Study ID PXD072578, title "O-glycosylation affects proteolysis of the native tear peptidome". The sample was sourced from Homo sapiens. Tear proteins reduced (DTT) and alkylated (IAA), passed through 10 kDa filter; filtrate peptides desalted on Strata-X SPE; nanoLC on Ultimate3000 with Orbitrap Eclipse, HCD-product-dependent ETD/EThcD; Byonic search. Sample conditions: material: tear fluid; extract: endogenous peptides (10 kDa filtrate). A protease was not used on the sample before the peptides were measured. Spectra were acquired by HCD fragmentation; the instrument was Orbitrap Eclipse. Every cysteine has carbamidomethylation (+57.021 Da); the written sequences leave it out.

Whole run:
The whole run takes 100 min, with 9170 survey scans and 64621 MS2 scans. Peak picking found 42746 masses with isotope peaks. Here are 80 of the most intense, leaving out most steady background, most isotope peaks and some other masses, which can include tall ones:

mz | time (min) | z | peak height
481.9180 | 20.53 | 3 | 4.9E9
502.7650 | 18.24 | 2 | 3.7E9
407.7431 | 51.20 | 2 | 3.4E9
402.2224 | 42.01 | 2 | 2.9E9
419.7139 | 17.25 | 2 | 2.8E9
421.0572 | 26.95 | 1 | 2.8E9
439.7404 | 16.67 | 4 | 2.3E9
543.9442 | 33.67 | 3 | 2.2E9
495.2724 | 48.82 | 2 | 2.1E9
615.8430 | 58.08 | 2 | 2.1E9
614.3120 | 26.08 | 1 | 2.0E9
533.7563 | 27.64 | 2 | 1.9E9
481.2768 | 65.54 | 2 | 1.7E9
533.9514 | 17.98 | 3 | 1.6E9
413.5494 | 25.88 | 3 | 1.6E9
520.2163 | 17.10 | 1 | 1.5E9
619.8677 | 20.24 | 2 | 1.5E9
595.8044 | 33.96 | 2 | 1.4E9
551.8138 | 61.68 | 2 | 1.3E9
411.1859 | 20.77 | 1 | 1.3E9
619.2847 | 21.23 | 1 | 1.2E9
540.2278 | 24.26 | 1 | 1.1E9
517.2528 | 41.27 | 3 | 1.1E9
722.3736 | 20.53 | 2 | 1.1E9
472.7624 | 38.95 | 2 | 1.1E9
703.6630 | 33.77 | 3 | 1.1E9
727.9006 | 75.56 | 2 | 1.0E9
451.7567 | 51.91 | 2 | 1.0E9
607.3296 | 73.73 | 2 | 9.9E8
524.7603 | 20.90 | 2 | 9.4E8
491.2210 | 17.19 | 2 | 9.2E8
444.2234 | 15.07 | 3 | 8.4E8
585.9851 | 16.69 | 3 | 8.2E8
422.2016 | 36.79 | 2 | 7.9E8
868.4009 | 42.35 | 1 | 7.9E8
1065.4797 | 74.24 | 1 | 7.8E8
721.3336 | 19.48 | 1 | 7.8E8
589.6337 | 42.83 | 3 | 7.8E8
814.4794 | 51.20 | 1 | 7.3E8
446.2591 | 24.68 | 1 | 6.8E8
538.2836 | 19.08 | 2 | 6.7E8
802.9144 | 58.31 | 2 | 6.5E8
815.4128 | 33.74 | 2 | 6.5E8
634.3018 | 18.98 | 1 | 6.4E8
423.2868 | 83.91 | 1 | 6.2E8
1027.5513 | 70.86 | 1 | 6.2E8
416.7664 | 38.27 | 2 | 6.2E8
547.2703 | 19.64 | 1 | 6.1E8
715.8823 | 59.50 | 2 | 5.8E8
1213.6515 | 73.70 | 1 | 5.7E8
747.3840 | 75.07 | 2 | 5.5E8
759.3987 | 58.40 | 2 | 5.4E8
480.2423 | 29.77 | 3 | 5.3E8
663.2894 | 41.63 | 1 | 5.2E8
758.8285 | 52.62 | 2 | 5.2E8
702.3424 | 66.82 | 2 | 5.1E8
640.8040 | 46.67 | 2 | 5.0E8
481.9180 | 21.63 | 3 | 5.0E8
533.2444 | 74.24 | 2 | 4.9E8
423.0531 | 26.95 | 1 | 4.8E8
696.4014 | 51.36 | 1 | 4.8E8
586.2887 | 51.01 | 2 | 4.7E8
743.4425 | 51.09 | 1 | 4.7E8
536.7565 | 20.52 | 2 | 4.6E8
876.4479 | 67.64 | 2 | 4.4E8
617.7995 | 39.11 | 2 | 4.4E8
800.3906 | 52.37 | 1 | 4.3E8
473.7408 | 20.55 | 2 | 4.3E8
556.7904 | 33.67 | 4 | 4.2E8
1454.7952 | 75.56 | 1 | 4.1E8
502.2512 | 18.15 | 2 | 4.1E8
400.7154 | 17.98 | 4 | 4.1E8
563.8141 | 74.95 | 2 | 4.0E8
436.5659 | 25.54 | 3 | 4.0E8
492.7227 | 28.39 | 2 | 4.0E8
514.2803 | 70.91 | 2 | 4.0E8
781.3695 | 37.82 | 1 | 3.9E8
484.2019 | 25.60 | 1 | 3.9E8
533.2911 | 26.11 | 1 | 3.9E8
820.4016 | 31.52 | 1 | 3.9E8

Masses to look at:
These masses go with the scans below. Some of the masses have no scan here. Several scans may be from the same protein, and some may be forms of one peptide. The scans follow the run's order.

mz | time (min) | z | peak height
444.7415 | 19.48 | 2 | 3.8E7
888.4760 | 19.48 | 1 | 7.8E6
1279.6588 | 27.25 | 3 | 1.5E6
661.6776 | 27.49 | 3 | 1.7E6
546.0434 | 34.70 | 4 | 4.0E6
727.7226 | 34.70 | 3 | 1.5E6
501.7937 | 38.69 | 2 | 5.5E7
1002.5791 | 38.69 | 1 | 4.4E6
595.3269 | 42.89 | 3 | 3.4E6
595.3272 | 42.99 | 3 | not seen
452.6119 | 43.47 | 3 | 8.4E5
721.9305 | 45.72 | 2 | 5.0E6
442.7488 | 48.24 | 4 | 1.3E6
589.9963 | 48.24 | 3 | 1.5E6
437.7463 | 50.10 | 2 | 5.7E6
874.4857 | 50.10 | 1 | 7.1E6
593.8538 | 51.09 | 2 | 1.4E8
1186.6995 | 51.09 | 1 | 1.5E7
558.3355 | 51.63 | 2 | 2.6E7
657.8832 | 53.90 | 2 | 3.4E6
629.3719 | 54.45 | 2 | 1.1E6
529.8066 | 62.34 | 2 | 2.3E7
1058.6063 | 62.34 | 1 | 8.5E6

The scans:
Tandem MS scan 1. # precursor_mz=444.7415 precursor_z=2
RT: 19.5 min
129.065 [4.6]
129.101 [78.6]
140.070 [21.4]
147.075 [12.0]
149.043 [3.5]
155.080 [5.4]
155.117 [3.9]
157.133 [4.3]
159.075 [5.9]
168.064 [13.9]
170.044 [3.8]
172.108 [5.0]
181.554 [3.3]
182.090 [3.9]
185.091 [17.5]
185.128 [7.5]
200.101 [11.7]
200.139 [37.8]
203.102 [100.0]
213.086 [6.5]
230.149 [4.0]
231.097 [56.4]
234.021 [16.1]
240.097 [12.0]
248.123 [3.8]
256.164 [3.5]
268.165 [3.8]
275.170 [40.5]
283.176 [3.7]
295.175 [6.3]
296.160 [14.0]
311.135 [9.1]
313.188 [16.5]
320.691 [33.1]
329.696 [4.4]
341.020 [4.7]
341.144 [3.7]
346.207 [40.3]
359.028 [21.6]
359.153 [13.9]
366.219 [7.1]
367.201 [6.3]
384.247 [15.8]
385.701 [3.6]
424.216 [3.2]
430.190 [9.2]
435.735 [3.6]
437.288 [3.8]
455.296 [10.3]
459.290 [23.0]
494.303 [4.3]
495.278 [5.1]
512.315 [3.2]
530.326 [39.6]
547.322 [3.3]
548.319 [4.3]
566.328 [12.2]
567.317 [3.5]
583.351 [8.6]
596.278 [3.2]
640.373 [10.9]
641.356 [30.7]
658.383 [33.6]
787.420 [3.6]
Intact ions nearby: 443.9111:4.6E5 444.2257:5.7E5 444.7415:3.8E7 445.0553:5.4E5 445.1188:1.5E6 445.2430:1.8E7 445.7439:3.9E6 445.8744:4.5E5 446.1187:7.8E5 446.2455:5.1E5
Proposed sequence: TEQALAKAG
Certainty: high, 99%
From: Extracellular glycoprotein lacritin (LACRT, Q9GZZ8)
Annotated peaks: 129.065 -> y2-H2O; 147.075 -> y2; 157.133 -> internal AL-CO; 172.108 -> internal QA-CO; 185.128 -> internal AL; 200.101 -> internal QA; 200.139 -> internal AK; 203.102 -> a2; 213.086 -> b2-H2O; 230.149 -> y5++; 231.097 -> b2; 256.164 -> internal ALA; 275.170 -> y3; 313.188 -> internal QAL; 329.696 -> y7++; 341.144 -> b3-H2O; 346.207 -> y4; 359.153 -> b3; 385.701 -> y8-NH3++; 430.190 -> b4; 435.735 -> p-H2O++; 459.290 -> y5; 530.326 -> y6; 641.356 -> y7-NH3; 658.383 -> y7; 787.420 -> y8

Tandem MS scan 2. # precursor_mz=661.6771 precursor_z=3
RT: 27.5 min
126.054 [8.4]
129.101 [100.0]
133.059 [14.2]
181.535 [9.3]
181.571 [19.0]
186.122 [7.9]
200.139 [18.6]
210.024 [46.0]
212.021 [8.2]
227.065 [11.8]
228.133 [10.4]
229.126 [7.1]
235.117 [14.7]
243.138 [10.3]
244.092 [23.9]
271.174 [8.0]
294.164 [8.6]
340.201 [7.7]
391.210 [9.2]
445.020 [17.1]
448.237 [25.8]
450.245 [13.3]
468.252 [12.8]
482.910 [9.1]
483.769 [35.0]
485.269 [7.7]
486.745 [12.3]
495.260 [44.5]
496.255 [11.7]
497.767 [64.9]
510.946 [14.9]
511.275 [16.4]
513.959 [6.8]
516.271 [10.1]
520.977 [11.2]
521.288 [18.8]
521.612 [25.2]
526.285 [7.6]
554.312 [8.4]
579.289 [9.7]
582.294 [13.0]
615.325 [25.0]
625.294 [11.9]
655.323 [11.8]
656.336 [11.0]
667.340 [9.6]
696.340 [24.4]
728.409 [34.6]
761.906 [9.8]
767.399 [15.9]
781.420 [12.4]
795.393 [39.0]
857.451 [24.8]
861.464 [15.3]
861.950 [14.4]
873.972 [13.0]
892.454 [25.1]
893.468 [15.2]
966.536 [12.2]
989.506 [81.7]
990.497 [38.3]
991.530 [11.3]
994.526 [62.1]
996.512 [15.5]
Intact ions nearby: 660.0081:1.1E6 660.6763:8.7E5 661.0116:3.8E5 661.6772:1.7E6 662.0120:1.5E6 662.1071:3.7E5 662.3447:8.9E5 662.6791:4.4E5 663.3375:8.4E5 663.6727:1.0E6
Proposed sequence: AKAGKGMHGGVPGGKQFIEN
Certainty: fairly high, 90%
From: Extracellular glycoprotein lacritin (LACRT, Q9GZZ8)
Annotated peaks: 133.059 -> y1; 200.139 -> b2; 244.092 -> y2-H2O; 271.174 -> b3; 391.210 -> b8++; 448.237 -> b10++; 486.745 -> y9-NH3++; 495.260 -> y9++; 497.767 -> b11++; 615.325 -> internal PGGKQF; 781.420 -> b8; 861.464 -> b18++; 892.454 -> y8; 966.536 -> a11; 989.506 -> y9; 994.526 -> b11

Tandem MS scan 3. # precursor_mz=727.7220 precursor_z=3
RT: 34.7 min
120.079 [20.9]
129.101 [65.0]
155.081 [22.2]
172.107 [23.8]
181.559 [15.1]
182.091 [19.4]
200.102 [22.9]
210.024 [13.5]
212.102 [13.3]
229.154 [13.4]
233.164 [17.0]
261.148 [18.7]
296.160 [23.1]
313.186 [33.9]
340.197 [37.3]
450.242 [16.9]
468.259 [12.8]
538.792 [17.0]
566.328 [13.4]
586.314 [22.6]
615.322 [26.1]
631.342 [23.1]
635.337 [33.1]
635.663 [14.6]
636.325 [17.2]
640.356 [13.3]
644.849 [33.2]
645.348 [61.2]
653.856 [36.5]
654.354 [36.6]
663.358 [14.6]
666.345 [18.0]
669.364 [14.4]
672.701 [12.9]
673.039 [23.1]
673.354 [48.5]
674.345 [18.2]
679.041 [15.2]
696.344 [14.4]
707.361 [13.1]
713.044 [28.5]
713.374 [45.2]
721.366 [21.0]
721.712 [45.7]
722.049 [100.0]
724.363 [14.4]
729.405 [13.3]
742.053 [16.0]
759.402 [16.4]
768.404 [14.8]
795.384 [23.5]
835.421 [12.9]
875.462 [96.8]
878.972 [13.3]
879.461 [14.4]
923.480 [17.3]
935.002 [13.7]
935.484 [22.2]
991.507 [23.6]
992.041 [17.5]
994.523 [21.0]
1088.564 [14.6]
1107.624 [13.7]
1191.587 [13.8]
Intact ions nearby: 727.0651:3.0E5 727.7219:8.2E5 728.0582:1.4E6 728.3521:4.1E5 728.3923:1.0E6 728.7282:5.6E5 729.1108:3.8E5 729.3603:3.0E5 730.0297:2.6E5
Proposed sequence: QALAKAGKGMHGGVPGGKQFIE
Certainty: fairly high, 90%
From: Extracellular glycoprotein lacritin (LACRT, Q9GZZ8)
Annotated peaks: 120.079 -> F immonium; 155.081 -> internal PG; 172.107 -> a2; 182.091 -> b2-H2O; 200.102 -> b2; 212.102 -> internal PGG; 261.148 -> y2; 296.160 -> b3-NH3; 313.186 -> b3; 340.197 -> internal PGGK; 468.259 -> internal PGGKQ; 538.792 -> b11-NH3++; 566.328 -> b6-NH3; 615.322 -> internal PGGKQF; 644.849 -> b14-H2O++; 645.348 -> b14-NH3++; 653.856 -> b14++; 654.354 -> b14++ isotope; 707.361 -> y14++; 721.712 -> p-H2O+++; 722.049 -> p-NH3+++; 759.402 -> b17++; 835.421 -> y17++; 875.462 -> y8; 878.972 -> b19-NH3++; 935.002 -> y19++; 1088.564 -> y11

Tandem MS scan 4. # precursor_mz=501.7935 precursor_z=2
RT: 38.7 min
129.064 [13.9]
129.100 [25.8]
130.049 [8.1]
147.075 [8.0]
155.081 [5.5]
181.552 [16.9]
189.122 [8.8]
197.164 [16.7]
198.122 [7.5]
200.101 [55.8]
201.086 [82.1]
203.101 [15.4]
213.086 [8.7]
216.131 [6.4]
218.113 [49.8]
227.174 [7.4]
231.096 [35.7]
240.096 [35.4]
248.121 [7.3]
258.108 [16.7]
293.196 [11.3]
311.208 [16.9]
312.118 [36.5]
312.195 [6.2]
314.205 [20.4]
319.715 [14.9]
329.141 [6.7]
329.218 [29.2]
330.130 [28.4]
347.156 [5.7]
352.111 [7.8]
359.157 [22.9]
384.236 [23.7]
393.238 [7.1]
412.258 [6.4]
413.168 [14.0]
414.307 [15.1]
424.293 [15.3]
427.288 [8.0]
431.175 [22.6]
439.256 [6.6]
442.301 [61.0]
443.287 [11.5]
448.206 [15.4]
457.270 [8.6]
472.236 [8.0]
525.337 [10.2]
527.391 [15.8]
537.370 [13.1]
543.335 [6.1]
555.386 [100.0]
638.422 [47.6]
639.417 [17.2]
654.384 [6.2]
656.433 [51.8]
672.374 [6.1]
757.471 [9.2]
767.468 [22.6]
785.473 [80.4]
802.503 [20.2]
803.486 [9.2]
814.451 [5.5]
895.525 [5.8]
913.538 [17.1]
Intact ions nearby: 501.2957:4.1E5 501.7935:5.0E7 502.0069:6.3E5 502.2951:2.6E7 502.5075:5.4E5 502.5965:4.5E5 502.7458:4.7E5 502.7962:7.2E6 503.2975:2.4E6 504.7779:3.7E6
Proposed sequence: KSILLTEQA
Certainty: high, 99%
From: Extracellular glycoprotein lacritin (LACRT, Q9GZZ8)
Annotated peaks: 198.122 -> b2-H2O; 200.101 -> y2-H2O; 201.086 -> y2-NH3; 203.101 -> internal TE-CO; 213.086 -> internal TE-H2O; 216.131 -> b2; 218.113 -> y2; 227.174 -> internal IL; 231.096 -> internal TE; 240.096 -> internal EQ-H2O; 258.108 -> internal EQ; 311.208 -> b3-H2O; 312.195 -> b3-NH3; 314.205 -> internal SIL; 319.715 -> b6-H2O++; 329.141 -> y3-H2O; 329.218 -> b3; 330.130 -> y3-NH3; 347.156 -> y3; 359.157 -> internal TEQ; 384.236 -> b7-H2O++; 393.238 -> b7++; 414.307 -> a4; 424.293 -> b4-H2O; 427.288 -> internal SILL; 431.175 -> y4-NH3; 442.301 -> b4; 448.206 -> y4; 457.270 -> b8++; 472.236 -> internal LTEQ; 527.391 -> a5; 537.370 -> b5-H2O; 555.386 -> b5; 638.422 -> b6-H2O; 656.433 -> b6; 767.468 -> b7-H2O; 785.473 -> b7; 895.525 -> b8-H2O; 913.538 -> b8

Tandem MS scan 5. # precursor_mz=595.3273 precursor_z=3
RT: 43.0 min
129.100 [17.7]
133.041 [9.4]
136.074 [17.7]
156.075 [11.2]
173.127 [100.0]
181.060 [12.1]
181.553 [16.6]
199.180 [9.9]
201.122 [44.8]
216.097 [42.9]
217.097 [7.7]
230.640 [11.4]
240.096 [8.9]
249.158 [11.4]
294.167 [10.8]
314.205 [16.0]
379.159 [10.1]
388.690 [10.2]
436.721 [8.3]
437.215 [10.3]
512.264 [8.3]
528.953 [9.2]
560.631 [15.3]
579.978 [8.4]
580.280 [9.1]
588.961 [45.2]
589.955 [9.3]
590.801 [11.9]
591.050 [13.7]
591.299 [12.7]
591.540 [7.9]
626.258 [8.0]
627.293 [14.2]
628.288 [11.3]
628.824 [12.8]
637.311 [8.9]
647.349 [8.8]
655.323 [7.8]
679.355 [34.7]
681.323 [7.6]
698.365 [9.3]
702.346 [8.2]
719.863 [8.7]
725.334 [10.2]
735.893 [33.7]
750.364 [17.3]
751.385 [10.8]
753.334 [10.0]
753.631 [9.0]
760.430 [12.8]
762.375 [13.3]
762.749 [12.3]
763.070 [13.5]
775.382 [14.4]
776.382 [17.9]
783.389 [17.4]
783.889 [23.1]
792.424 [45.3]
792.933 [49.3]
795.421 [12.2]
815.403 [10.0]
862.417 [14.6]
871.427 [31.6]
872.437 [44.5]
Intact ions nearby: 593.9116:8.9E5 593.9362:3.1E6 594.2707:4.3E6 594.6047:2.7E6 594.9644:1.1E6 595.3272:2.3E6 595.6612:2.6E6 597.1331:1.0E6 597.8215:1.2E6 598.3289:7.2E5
Proposed sequence: SILLTEQALAKAGKGM[Oxidation]H
Certainty: fairly high, 90%
From: Extracellular glycoprotein lacritin (LACRT, Q9GZZ8)
Annotated peaks: 156.075 -> y1; 173.127 -> a2; 201.122 -> b2; 314.205 -> b3; 628.824 -> y12++; 679.355 -> y13++; 735.893 -> y14++; 760.430 -> y15-CH4SO++; 792.424 -> y15++; 792.933 -> y15++ isotope; 815.403 -> y8

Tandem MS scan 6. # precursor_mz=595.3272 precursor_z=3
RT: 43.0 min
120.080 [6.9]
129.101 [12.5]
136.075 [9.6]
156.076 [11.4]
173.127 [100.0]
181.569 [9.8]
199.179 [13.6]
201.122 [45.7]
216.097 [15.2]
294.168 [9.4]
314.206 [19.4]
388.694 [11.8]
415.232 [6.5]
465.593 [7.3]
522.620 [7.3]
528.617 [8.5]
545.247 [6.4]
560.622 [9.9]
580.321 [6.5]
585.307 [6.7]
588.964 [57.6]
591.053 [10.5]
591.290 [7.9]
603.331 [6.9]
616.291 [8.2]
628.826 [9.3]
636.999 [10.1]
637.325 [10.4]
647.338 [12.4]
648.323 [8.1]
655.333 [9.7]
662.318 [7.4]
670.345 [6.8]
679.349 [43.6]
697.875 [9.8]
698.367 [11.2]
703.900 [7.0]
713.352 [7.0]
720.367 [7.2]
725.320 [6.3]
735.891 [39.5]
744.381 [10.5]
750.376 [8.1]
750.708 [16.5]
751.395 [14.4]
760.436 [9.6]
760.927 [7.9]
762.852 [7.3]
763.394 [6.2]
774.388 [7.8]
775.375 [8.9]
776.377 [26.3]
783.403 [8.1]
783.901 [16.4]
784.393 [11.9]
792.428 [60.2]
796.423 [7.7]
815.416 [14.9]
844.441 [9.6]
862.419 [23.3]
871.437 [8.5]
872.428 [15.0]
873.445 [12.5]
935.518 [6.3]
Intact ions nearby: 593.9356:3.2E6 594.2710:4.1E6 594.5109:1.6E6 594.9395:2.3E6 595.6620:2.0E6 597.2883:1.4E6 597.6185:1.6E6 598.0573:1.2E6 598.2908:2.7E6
The same precursor as scan 5 and at about the same time. Recurring here: that scan's b2, b3, y1, y8, y12++, y13++, y14++ and y15++.
Proposed sequence: SILLTEQALAKAGKGM[Oxidation]H
Certainty: high, 99%
From: Extracellular glycoprotein lacritin (LACRT, Q9GZZ8)
Annotated peaks: 156.076 -> y1; 173.127 -> a2; 201.122 -> b2; 314.206 -> b3; 545.247 -> y5; 616.291 -> y6; 628.826 -> y12++; 670.345 -> y13-H2O++; 679.349 -> y13++; 735.891 -> y14++; 744.381 -> y7; 792.428 -> y15++; 815.416 -> y8

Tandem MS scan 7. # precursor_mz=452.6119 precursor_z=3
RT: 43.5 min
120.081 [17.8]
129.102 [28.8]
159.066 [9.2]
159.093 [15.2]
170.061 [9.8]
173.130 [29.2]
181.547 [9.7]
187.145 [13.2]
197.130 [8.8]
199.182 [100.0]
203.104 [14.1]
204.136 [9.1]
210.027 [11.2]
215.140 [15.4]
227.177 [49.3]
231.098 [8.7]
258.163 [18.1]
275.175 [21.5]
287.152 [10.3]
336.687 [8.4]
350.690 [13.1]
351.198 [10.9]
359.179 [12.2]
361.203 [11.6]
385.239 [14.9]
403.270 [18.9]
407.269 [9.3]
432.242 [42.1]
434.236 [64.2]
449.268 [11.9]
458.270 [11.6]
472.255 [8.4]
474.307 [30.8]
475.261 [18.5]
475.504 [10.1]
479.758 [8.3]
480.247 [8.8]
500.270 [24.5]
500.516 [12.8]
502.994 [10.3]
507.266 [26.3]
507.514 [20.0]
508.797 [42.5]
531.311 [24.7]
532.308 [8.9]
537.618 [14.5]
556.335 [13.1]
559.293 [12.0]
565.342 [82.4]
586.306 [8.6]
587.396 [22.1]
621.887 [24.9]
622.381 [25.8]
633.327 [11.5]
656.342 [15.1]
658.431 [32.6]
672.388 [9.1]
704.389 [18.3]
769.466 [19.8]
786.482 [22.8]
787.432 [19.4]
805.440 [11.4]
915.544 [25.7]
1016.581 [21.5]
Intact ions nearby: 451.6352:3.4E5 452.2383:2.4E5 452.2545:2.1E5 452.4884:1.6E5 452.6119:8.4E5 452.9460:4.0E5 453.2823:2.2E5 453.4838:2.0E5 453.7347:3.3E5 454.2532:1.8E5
Proposed sequence: ILLTEQALAKAGK
Certainty: high, 99%
From: Extracellular glycoprotein lacritin (LACRT, Q9GZZ8)
Annotated peaks: 129.102 -> y1-H2O; 187.145 -> internal LT-CO; 197.130 -> internal LT-H2O; 199.182 -> a2; 203.104 -> internal TE-CO; 204.136 -> y2; 215.140 -> internal LT; 227.177 -> b2; 231.098 -> internal TE; 275.175 -> y3; 385.239 -> y8-NH3++; 403.270 -> y4; 449.268 -> y9-H2O++; 458.270 -> y9++; 474.307 -> y5; 508.797 -> y10++; 556.335 -> y11-H2O++; 565.342 -> y11++; 587.396 -> y6; 621.887 -> y12++; 658.431 -> y7; 769.466 -> y8-NH3; 786.482 -> y8; 915.544 -> y9; 1016.581 -> y10

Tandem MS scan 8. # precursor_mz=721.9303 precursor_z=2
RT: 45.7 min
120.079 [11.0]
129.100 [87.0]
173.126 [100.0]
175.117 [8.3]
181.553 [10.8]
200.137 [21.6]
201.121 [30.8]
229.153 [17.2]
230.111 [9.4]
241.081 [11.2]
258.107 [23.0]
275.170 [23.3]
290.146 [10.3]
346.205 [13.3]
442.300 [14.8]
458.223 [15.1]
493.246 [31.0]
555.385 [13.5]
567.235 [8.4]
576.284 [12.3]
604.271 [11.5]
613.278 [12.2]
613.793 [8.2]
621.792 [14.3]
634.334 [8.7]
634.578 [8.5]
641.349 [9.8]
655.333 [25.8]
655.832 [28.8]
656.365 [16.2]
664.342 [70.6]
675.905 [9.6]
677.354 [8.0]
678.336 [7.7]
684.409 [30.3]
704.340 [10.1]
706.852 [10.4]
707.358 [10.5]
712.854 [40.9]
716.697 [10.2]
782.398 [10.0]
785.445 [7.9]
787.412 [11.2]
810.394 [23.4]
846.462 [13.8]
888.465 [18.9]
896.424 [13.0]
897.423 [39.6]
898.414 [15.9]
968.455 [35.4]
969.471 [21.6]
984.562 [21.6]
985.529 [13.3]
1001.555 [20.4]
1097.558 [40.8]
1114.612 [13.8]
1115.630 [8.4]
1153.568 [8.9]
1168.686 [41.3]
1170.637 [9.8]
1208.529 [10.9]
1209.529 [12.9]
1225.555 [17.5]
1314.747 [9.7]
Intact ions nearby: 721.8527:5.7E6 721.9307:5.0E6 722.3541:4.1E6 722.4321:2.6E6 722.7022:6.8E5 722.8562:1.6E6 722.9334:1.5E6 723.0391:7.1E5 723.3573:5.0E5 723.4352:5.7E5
Against scan 4, the neutral mass is about 440.27 Da heavier. Shared peaks include scan 4's b4 and b5. Shifted by that mass: scan 4's y3 to 787.412 (y8 here), y4 to 888.465 (y9 here).
Proposed sequence: KSILLTEQALAKAG
Certainty: high, 99%
From: Extracellular glycoprotein lacritin (LACRT, Q9GZZ8)
Annotated peaks: 275.170 -> y3; 346.205 -> y4; 442.300 -> b4; 555.385 -> b5; 641.349 -> y7-NH3; 675.905 -> b13-NH3++; 684.409 -> b13++; 787.412 -> y8; 888.465 -> y9; 984.562 -> b9; 1001.555 -> y10; 1168.686 -> b11; 1314.747 -> y13

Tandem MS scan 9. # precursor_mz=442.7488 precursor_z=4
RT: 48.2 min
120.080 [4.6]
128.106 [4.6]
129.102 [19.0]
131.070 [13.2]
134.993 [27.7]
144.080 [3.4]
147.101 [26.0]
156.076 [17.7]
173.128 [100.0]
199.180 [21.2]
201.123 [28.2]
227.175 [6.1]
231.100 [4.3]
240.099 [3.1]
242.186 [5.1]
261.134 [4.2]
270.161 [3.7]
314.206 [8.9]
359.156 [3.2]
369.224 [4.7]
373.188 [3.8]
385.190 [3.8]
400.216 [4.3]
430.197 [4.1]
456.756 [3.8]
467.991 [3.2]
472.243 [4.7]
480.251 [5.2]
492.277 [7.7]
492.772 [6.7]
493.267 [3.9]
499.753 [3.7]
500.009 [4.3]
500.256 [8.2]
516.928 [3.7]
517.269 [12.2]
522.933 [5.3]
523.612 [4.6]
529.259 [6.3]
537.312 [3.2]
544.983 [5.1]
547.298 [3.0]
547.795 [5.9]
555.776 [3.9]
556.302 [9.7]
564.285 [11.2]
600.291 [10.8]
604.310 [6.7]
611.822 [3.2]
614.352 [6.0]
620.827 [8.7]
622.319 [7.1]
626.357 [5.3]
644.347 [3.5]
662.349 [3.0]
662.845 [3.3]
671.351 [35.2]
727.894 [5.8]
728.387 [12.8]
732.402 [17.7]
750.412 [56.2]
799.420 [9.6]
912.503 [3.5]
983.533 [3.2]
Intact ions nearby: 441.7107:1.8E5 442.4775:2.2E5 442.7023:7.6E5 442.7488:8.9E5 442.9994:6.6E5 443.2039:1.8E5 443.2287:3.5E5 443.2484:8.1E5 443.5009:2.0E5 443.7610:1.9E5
Against scan 6, the neutral mass is about 15.99 Da lighter. Shared peaks include that scan's b2, b3 and y1. Shifted by that mass, divided by the ion's charge: scan 6's y5 to 529.259, y6 to 600.291, y7 to 728.387, y8 to 799.420, y12++ to 620.827.
Proposed sequence: SILLTEQALAKAGKGMH
Certainty: high, 99%
From: Extracellular glycoprotein lacritin (LACRT, Q9GZZ8)
Annotated peaks: 156.076 -> y1; 173.128 -> a2; 199.180 -> internal IL-CO; 201.123 -> b2; 227.175 -> internal IL; 231.100 -> internal TE; 314.206 -> b3; 359.156 -> internal TEQ; 400.216 -> y8++; 456.756 -> y9++; 472.243 -> internal LTEQ; 492.277 -> y10++; 529.259 -> y5; 547.795 -> y11-NH3++; 556.302 -> y11++; 600.291 -> y6; 611.822 -> y12-H2O++; 620.827 -> y12++; 662.349 -> y13-H2O++; 662.845 -> y13-NH3++; 671.351 -> y13++; 727.894 -> y14++; 728.387 -> y7; 799.420 -> y8; 912.503 -> y9; 983.533 -> y10

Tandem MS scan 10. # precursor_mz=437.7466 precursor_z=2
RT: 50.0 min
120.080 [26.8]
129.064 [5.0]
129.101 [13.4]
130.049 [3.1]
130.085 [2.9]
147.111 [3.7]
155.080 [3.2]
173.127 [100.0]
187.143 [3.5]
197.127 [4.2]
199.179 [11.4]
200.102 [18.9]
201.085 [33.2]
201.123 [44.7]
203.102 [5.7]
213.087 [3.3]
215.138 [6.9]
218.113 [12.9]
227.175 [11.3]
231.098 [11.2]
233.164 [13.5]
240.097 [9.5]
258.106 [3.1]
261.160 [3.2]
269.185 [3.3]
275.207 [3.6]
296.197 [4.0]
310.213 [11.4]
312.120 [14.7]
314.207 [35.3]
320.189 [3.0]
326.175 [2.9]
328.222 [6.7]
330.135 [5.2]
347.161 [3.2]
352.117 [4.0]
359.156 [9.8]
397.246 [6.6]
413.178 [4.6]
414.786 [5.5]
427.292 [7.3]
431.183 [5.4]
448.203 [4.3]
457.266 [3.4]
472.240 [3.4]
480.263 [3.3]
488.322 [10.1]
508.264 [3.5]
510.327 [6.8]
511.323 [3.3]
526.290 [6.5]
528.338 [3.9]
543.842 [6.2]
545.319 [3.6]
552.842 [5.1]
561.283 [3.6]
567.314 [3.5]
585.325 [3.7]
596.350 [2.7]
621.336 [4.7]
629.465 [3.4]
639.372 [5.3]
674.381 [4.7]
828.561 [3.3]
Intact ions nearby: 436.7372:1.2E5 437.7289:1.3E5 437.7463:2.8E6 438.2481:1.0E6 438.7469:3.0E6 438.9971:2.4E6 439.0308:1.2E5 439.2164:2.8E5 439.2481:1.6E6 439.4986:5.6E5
Relative to scan 4, this peptide measures about 128.09 Da lighter. Recurring here: scan 4's y2 and y4. Shifted by that mass: scan 4's b3 to 201.123 (b2 here), b4 to 314.207 (b3 here), b5 to 427.292 (b4 here), b6 to 528.338 (b5 here).
Proposed sequence: SILLTEQA
Certainty: fairly high, 90%
From: Extracellular glycoprotein lacritin (LACRT, Q9GZZ8)
Annotated peaks: 173.127 -> a2; 187.143 -> internal LT-CO; 197.127 -> internal LT-H2O; 199.179 -> internal IL-CO; 200.102 -> y2-H2O; 201.085 -> y2-NH3; 201.123 -> b2; 203.102 -> internal TE-CO; 213.087 -> internal TE-H2O; 215.138 -> internal LT; 218.113 -> y2; 227.175 -> internal IL; 231.098 -> internal TE; 240.097 -> internal EQ-H2O; 258.106 -> internal EQ; 296.197 -> b3-H2O; 310.213 -> internal LLT-H2O; 314.207 -> b3; 328.222 -> internal LLT; 359.156 -> internal TEQ; 427.292 -> b4; 448.203 -> y4; 457.266 -> internal LLTE; 472.240 -> internal LTEQ; 510.327 -> b5-H2O; 528.338 -> b5; 561.283 -> y5; 639.372 -> b6-H2O

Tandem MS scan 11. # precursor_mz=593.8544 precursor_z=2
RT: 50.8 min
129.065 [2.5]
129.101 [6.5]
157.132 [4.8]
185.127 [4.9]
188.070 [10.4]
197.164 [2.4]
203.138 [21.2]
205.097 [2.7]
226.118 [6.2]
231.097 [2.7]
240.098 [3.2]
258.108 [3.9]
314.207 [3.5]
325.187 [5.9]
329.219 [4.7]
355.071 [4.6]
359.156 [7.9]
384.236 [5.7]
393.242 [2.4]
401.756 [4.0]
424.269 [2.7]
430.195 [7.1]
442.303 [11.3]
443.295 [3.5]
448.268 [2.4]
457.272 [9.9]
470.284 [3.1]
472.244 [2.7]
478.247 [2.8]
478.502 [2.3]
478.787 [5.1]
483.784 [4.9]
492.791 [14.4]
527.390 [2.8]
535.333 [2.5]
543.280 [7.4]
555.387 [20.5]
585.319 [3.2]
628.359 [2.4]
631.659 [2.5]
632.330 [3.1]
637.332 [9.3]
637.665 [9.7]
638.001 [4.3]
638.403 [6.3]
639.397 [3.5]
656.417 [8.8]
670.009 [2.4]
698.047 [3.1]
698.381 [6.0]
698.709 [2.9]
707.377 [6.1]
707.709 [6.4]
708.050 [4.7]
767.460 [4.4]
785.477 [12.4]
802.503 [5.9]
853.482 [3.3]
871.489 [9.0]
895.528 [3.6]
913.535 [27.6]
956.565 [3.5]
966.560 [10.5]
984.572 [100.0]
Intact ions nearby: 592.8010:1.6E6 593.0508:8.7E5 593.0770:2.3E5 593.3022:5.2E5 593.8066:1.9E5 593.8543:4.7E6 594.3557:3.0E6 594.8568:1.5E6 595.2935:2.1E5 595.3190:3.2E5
Relative to scan 4, this peptide measures about 184.12 Da heavier. Recurring here: that scan's b3, b4, b5, b7, b7++, b8 and b8++. Moved by the same mass: scan 4's y4 to 632.330 (y6 here).
Proposed sequence: KSILLTEQALA
Certainty: high, 99%
From: Extracellular glycoprotein lacritin (LACRT, Q9GZZ8)
Annotated peaks: 185.127 -> y2-H2O; 203.138 -> y2; 231.097 -> internal TE; 240.098 -> internal EQ-H2O; 258.108 -> internal EQ; 314.207 -> internal SIL; 329.219 -> b3; 359.156 -> internal TEQ; 384.236 -> b7-H2O++; 393.242 -> b7++; 430.195 -> internal TEQA; 442.303 -> b4; 448.268 -> b8-H2O++; 457.272 -> b8++; 472.244 -> internal LTEQ; 483.784 -> b9-H2O++; 492.791 -> b9++; 527.390 -> a5; 555.387 -> b5; 632.330 -> y6; 767.460 -> b7-H2O; 785.477 -> b7; 895.528 -> b8-H2O; 913.535 -> b8; 966.560 -> b9-H2O; 984.572 -> b9

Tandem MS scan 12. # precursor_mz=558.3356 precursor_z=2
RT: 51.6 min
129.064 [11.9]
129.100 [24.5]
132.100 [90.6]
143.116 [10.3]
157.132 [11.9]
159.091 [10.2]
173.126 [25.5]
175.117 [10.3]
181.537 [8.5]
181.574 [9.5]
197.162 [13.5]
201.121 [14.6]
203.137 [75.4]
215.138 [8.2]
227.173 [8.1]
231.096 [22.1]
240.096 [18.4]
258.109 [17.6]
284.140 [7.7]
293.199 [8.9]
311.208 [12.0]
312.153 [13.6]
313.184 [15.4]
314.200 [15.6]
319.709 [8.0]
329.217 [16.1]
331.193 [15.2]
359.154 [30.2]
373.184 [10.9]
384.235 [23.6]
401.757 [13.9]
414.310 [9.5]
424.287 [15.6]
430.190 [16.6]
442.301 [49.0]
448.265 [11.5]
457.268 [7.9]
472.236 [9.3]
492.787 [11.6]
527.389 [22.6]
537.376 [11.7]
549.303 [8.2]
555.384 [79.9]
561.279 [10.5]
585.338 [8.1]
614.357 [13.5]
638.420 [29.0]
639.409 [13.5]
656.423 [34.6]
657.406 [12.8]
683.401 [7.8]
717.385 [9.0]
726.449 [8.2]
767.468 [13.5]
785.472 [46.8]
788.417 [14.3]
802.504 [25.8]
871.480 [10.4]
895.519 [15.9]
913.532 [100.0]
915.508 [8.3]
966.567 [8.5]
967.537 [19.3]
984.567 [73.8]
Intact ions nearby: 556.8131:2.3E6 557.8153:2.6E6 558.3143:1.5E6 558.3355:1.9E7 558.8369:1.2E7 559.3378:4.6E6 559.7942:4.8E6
Relative to scan 11, this peptide measures about 71.04 Da lighter. The peaks in common include that scan's b3, b4, b5, b7, b8, b8++, b9 and b9++. Moved by the same mass: that scan's y2 to 132.100 (y1 here), y6 to 561.279 (y5 here).
Proposed sequence: KSILLTEQAL
Certainty: high, 99%
From: Extracellular glycoprotein lacritin (LACRT, Q9GZZ8)
Annotated peaks: 132.100 -> y1; 173.126 -> internal SI-CO; 201.121 -> internal SI; 203.137 -> y2; 215.138 -> internal LT; 227.173 -> internal IL; 231.096 -> internal TE; 240.096 -> internal EQ-H2O; 258.109 -> internal EQ; 311.208 -> b3-H2O; 313.184 -> y3-H2O; 319.709 -> b6-H2O++; 329.217 -> b3; 331.193 -> y3; 359.154 -> internal TEQ; 384.235 -> b7-H2O++; 424.287 -> b4-H2O; 430.190 -> internal TEQA; 442.301 -> b4; 448.265 -> b8-H2O++; 457.268 -> b8++; 472.236 -> internal LTEQ; 492.787 -> b9++; 527.389 -> a5; 537.376 -> b5-H2O; 555.384 -> b5; 561.279 -> y5; 638.420 -> b6-H2O; 639.409 -> b6-NH3; 656.423 -> b6; 767.468 -> b7-H2O; 785.472 -> b7; 895.519 -> b8-H2O; 913.532 -> b8; 966.567 -> b9-H2O; 967.537 -> b9-NH3; 984.567 -> b9

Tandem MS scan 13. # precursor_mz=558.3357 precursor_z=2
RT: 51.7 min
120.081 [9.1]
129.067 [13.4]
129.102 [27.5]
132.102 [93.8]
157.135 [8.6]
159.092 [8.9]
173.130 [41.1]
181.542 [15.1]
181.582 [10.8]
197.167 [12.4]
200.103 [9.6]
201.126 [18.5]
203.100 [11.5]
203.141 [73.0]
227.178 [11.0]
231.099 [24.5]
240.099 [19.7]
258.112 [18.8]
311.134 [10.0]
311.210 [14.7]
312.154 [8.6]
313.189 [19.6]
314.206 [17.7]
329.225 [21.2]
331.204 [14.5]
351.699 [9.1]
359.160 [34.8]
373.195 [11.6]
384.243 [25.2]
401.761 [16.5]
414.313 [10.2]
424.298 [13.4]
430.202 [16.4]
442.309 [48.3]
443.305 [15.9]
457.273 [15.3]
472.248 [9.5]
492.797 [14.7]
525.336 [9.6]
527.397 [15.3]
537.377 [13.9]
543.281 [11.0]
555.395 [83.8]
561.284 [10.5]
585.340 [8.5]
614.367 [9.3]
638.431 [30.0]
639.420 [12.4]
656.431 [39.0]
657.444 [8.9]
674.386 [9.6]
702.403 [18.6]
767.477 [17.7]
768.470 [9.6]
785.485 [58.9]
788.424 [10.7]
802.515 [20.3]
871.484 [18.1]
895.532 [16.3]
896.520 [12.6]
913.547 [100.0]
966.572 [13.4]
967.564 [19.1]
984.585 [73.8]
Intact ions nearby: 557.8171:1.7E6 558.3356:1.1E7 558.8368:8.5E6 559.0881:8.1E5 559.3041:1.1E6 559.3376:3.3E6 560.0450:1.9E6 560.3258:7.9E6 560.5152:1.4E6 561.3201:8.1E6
Same precursor as scan 12 and at about the same time. Shared peaks include scan 12's b7, b8, b8++, b9, b9++, y1, y2 and y5.
Proposed sequence: KSILLTEQAL
Certainty: high, 99%
From: Extracellular glycoprotein lacritin (LACRT, Q9GZZ8)
Annotated peaks: 132.102 -> y1; 173.130 -> internal SI-CO; 200.103 -> internal QA; 201.126 -> internal SI; 203.141 -> y2; 227.178 -> internal IL; 231.099 -> internal TE; 240.099 -> internal EQ-H2O; 258.112 -> internal EQ; 311.210 -> b3-H2O; 313.189 -> y3-H2O; 329.225 -> b3; 331.204 -> y3; 359.160 -> internal TEQ; 384.243 -> b7-H2O++; 414.313 -> a4; 424.298 -> b4-H2O; 430.202 -> internal TEQA; 442.309 -> b4; 457.273 -> b8++; 472.248 -> internal LTEQ; 492.797 -> b9++; 527.397 -> a5; 537.377 -> b5-H2O; 543.281 -> y5-H2O; 555.395 -> b5; 561.284 -> y5; 638.431 -> b6-H2O; 639.420 -> b6-NH3; 656.431 -> b6; 674.386 -> y6; 767.477 -> b7-H2O; 768.470 -> b7-NH3; 785.485 -> b7; 895.532 -> b8-H2O; 896.520 -> b8-NH3; 913.547 -> b8; 966.572 -> b9-H2O; 967.564 -> b9-NH3; 984.585 -> b9

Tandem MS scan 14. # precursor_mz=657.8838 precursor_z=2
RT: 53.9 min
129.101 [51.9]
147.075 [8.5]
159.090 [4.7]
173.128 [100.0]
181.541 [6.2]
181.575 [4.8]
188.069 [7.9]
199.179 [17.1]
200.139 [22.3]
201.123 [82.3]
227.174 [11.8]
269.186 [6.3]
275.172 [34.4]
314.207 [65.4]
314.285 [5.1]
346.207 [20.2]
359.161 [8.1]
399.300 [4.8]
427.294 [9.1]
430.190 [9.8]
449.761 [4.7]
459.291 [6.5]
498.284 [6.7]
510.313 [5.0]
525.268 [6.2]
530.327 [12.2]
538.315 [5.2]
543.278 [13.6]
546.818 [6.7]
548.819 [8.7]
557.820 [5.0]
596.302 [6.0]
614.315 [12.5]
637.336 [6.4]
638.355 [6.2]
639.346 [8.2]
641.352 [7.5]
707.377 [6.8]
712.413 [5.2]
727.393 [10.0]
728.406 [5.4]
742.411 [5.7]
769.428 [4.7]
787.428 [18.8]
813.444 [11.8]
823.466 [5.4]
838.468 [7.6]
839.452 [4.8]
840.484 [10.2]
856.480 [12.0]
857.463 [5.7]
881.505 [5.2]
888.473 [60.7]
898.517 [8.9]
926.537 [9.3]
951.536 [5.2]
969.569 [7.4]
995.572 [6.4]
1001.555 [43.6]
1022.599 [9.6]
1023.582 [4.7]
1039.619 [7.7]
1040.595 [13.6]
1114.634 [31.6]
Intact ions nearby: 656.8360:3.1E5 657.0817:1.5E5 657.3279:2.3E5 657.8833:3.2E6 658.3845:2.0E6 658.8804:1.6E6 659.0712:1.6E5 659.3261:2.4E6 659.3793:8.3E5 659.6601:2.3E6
Relative to scan 8, the neutral mass is about 128.09 Da lighter. The peaks in common include scan 8's y3, y4, y8, y9 and y10. Moved by the same mass: that scan's b4 to 314.207 (b3 here), b5 to 427.294 (b4 here), b9 to 856.480 (b8 here), b11 to 1040.595 (b10 here).
Proposed sequence: SILLTEQALAKAG
Certainty: high, 99%
From: Extracellular glycoprotein lacritin (LACRT, Q9GZZ8)
Annotated peaks: 147.075 -> y2; 173.128 -> a2; 199.179 -> internal IL-CO; 200.139 -> internal AK; 201.123 -> b2; 227.174 -> internal IL; 275.172 -> y3; 314.207 -> b3; 346.207 -> y4; 427.294 -> b4; 430.190 -> internal TEQA; 459.291 -> y5; 530.327 -> y6; 548.819 -> y11-H2O++; 557.820 -> y11++; 641.352 -> y7-NH3; 769.428 -> y8-H2O; 787.428 -> y8; 838.468 -> b8-H2O; 839.452 -> b8-NH3; 856.480 -> b8; 888.473 -> y9; 951.536 -> b9-H2O; 969.569 -> b9; 1001.555 -> y10; 1022.599 -> b10-H2O; 1023.582 -> b10-NH3; 1040.595 -> b10; 1114.634 -> y11

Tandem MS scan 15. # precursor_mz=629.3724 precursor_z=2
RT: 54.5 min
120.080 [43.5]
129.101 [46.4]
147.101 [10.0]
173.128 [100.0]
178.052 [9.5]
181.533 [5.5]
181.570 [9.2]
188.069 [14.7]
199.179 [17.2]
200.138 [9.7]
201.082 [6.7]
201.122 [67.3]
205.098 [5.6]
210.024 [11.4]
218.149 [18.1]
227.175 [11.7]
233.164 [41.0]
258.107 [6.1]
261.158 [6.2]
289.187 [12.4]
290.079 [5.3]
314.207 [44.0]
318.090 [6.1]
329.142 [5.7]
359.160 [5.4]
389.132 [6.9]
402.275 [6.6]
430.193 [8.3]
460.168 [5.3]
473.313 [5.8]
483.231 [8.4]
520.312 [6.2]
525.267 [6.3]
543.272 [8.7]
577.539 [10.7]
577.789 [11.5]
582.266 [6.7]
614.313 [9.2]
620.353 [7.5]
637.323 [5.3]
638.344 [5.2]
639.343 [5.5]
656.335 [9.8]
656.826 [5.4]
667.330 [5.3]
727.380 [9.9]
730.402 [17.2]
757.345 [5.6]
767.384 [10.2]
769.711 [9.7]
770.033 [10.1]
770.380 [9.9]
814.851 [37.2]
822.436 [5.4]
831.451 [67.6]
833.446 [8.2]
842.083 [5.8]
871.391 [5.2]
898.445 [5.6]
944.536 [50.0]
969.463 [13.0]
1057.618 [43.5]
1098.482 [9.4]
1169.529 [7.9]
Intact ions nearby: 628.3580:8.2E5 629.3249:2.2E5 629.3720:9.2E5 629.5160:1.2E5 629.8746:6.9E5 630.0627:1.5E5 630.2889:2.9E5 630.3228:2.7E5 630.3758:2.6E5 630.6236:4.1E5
Relative to scan 14, this peptide measures about 57.02 Da lighter. Shared peaks include scan 14's b2 and b3. Shifted by that mass: that scan's y3 to 218.149 (y2 here), y4 to 289.187 (y3 here), y5 to 402.275 (y4 here), y6 to 473.313 (y5 here), y8 to 730.402 (y7 here).
Proposed sequence: SILLTEQALAKA
Certainty: high, 99%
From: Extracellular glycoprotein lacritin (LACRT, Q9GZZ8)
Annotated peaks: 173.128 -> a2; 199.179 -> internal IL-CO; 200.138 -> y2-H2O; 201.122 -> b2; 218.149 -> y2; 227.175 -> internal IL; 258.107 -> internal EQ; 289.187 -> y3; 314.207 -> b3; 329.142 -> internal EQA; 402.275 -> y4; 430.193 -> internal TEQA; 473.313 -> y5; 520.312 -> y10-H2O++; 730.402 -> y7; 831.451 -> y8; 944.536 -> y9; 1057.618 -> y10

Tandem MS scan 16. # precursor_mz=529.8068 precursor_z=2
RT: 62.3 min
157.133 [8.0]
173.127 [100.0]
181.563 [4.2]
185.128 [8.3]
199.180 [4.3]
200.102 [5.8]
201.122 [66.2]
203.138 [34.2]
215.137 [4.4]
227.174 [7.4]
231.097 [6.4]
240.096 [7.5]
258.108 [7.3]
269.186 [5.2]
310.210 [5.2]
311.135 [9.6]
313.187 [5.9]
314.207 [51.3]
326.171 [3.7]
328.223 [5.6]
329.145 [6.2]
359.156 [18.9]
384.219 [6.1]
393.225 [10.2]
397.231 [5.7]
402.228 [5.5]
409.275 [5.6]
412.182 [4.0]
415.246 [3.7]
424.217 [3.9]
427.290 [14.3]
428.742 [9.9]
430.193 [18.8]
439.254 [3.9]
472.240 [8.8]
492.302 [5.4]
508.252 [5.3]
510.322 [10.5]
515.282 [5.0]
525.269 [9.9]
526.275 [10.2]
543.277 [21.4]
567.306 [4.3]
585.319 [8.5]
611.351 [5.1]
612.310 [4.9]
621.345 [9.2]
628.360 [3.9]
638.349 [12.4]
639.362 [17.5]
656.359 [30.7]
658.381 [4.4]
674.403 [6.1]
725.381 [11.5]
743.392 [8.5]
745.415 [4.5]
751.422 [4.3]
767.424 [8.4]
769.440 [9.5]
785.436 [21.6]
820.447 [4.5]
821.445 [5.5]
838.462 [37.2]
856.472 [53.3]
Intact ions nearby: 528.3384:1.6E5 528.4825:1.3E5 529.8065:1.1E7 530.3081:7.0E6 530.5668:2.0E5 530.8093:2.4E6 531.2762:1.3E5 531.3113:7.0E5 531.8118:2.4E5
Compared with scan 11, this peptide measures about 128.10 Da lighter. Shared peaks include that scan's y2. Shifted by that mass: that scan's b3 to 201.122 (b2 here), b4 to 314.207 (b3 here), b5 to 427.290 (b4 here), b8 to 785.436 (b7 here), b9 to 856.472 (b8 here).
Proposed sequence: SILLTEQALA
Certainty: fairly high, 95%
From: Extracellular glycoprotein lacritin (LACRT, Q9GZZ8)
Annotated peaks: 173.127 -> a2; 185.128 -> y2-H2O; 199.180 -> internal IL-CO; 200.102 -> internal QA; 201.122 -> b2; 203.138 -> y2; 215.137 -> internal LT; 227.174 -> internal IL; 231.097 -> internal TE; 240.096 -> internal EQ-H2O; 258.108 -> internal EQ; 310.210 -> internal LLT-H2O; 311.135 -> internal EQA-H2O; 313.187 -> internal QAL; 314.207 -> b3; 328.223 -> internal LLT; 329.145 -> internal EQA; 359.156 -> internal TEQ; 384.219 -> y4-H2O; 402.228 -> y4; 409.275 -> b4-H2O; 427.290 -> b4; 430.193 -> internal TEQA; 472.240 -> internal LTEQ; 510.322 -> b5-H2O; 639.362 -> b6-H2O; 767.424 -> b7-H2O; 785.436 -> b7; 838.462 -> b8-H2O; 856.472 -> b8

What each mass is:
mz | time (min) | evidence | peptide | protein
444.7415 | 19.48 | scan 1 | TEQALAKAG | LACRT
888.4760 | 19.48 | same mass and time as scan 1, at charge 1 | TEQALAKAG | LACRT
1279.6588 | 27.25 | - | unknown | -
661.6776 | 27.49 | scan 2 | AKAGKGMHGGVPGGKQFIEN | LACRT
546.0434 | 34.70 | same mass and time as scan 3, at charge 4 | QALAKAGKGMHGGVPGGKQFIE | LACRT
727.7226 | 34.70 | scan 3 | QALAKAGKGMHGGVPGGKQFIE | LACRT
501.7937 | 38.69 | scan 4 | KSILLTEQA | LACRT
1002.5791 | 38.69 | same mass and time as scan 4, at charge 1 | KSILLTEQA | LACRT
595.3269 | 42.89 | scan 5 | SILLTEQALAKAGKGM[Oxidation]H | LACRT
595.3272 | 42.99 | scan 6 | SILLTEQALAKAGKGM[Oxidation]H | LACRT
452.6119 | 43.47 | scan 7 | ILLTEQALAKAGK | LACRT
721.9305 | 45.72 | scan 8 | KSILLTEQALAKAG | LACRT
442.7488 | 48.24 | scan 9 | SILLTEQALAKAGKGMH | LACRT
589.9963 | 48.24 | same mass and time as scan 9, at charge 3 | SILLTEQALAKAGKGMH | LACRT
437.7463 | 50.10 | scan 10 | SILLTEQA | LACRT
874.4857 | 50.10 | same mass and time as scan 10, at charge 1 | SILLTEQA | LACRT
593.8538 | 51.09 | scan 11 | KSILLTEQALA | LACRT
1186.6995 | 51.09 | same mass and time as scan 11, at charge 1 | KSILLTEQALA | LACRT
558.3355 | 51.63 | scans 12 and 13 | KSILLTEQAL | LACRT
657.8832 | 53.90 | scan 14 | SILLTEQALAKAG | LACRT
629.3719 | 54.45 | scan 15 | SILLTEQALAKA | LACRT
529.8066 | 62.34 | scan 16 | SILLTEQALA | LACRT
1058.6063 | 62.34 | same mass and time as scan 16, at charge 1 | SILLTEQALA | LACRT

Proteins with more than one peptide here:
- Scans 1, 2, 3, 4, 5, 6, 7, 8, 9, 10, 11, 12, 13, 14, 15 and 16: 13 peptides of Extracellular glycoprotein lacritin (LACRT, Q9GZZ8). These scans cover residues 90-119 of its 138 residues.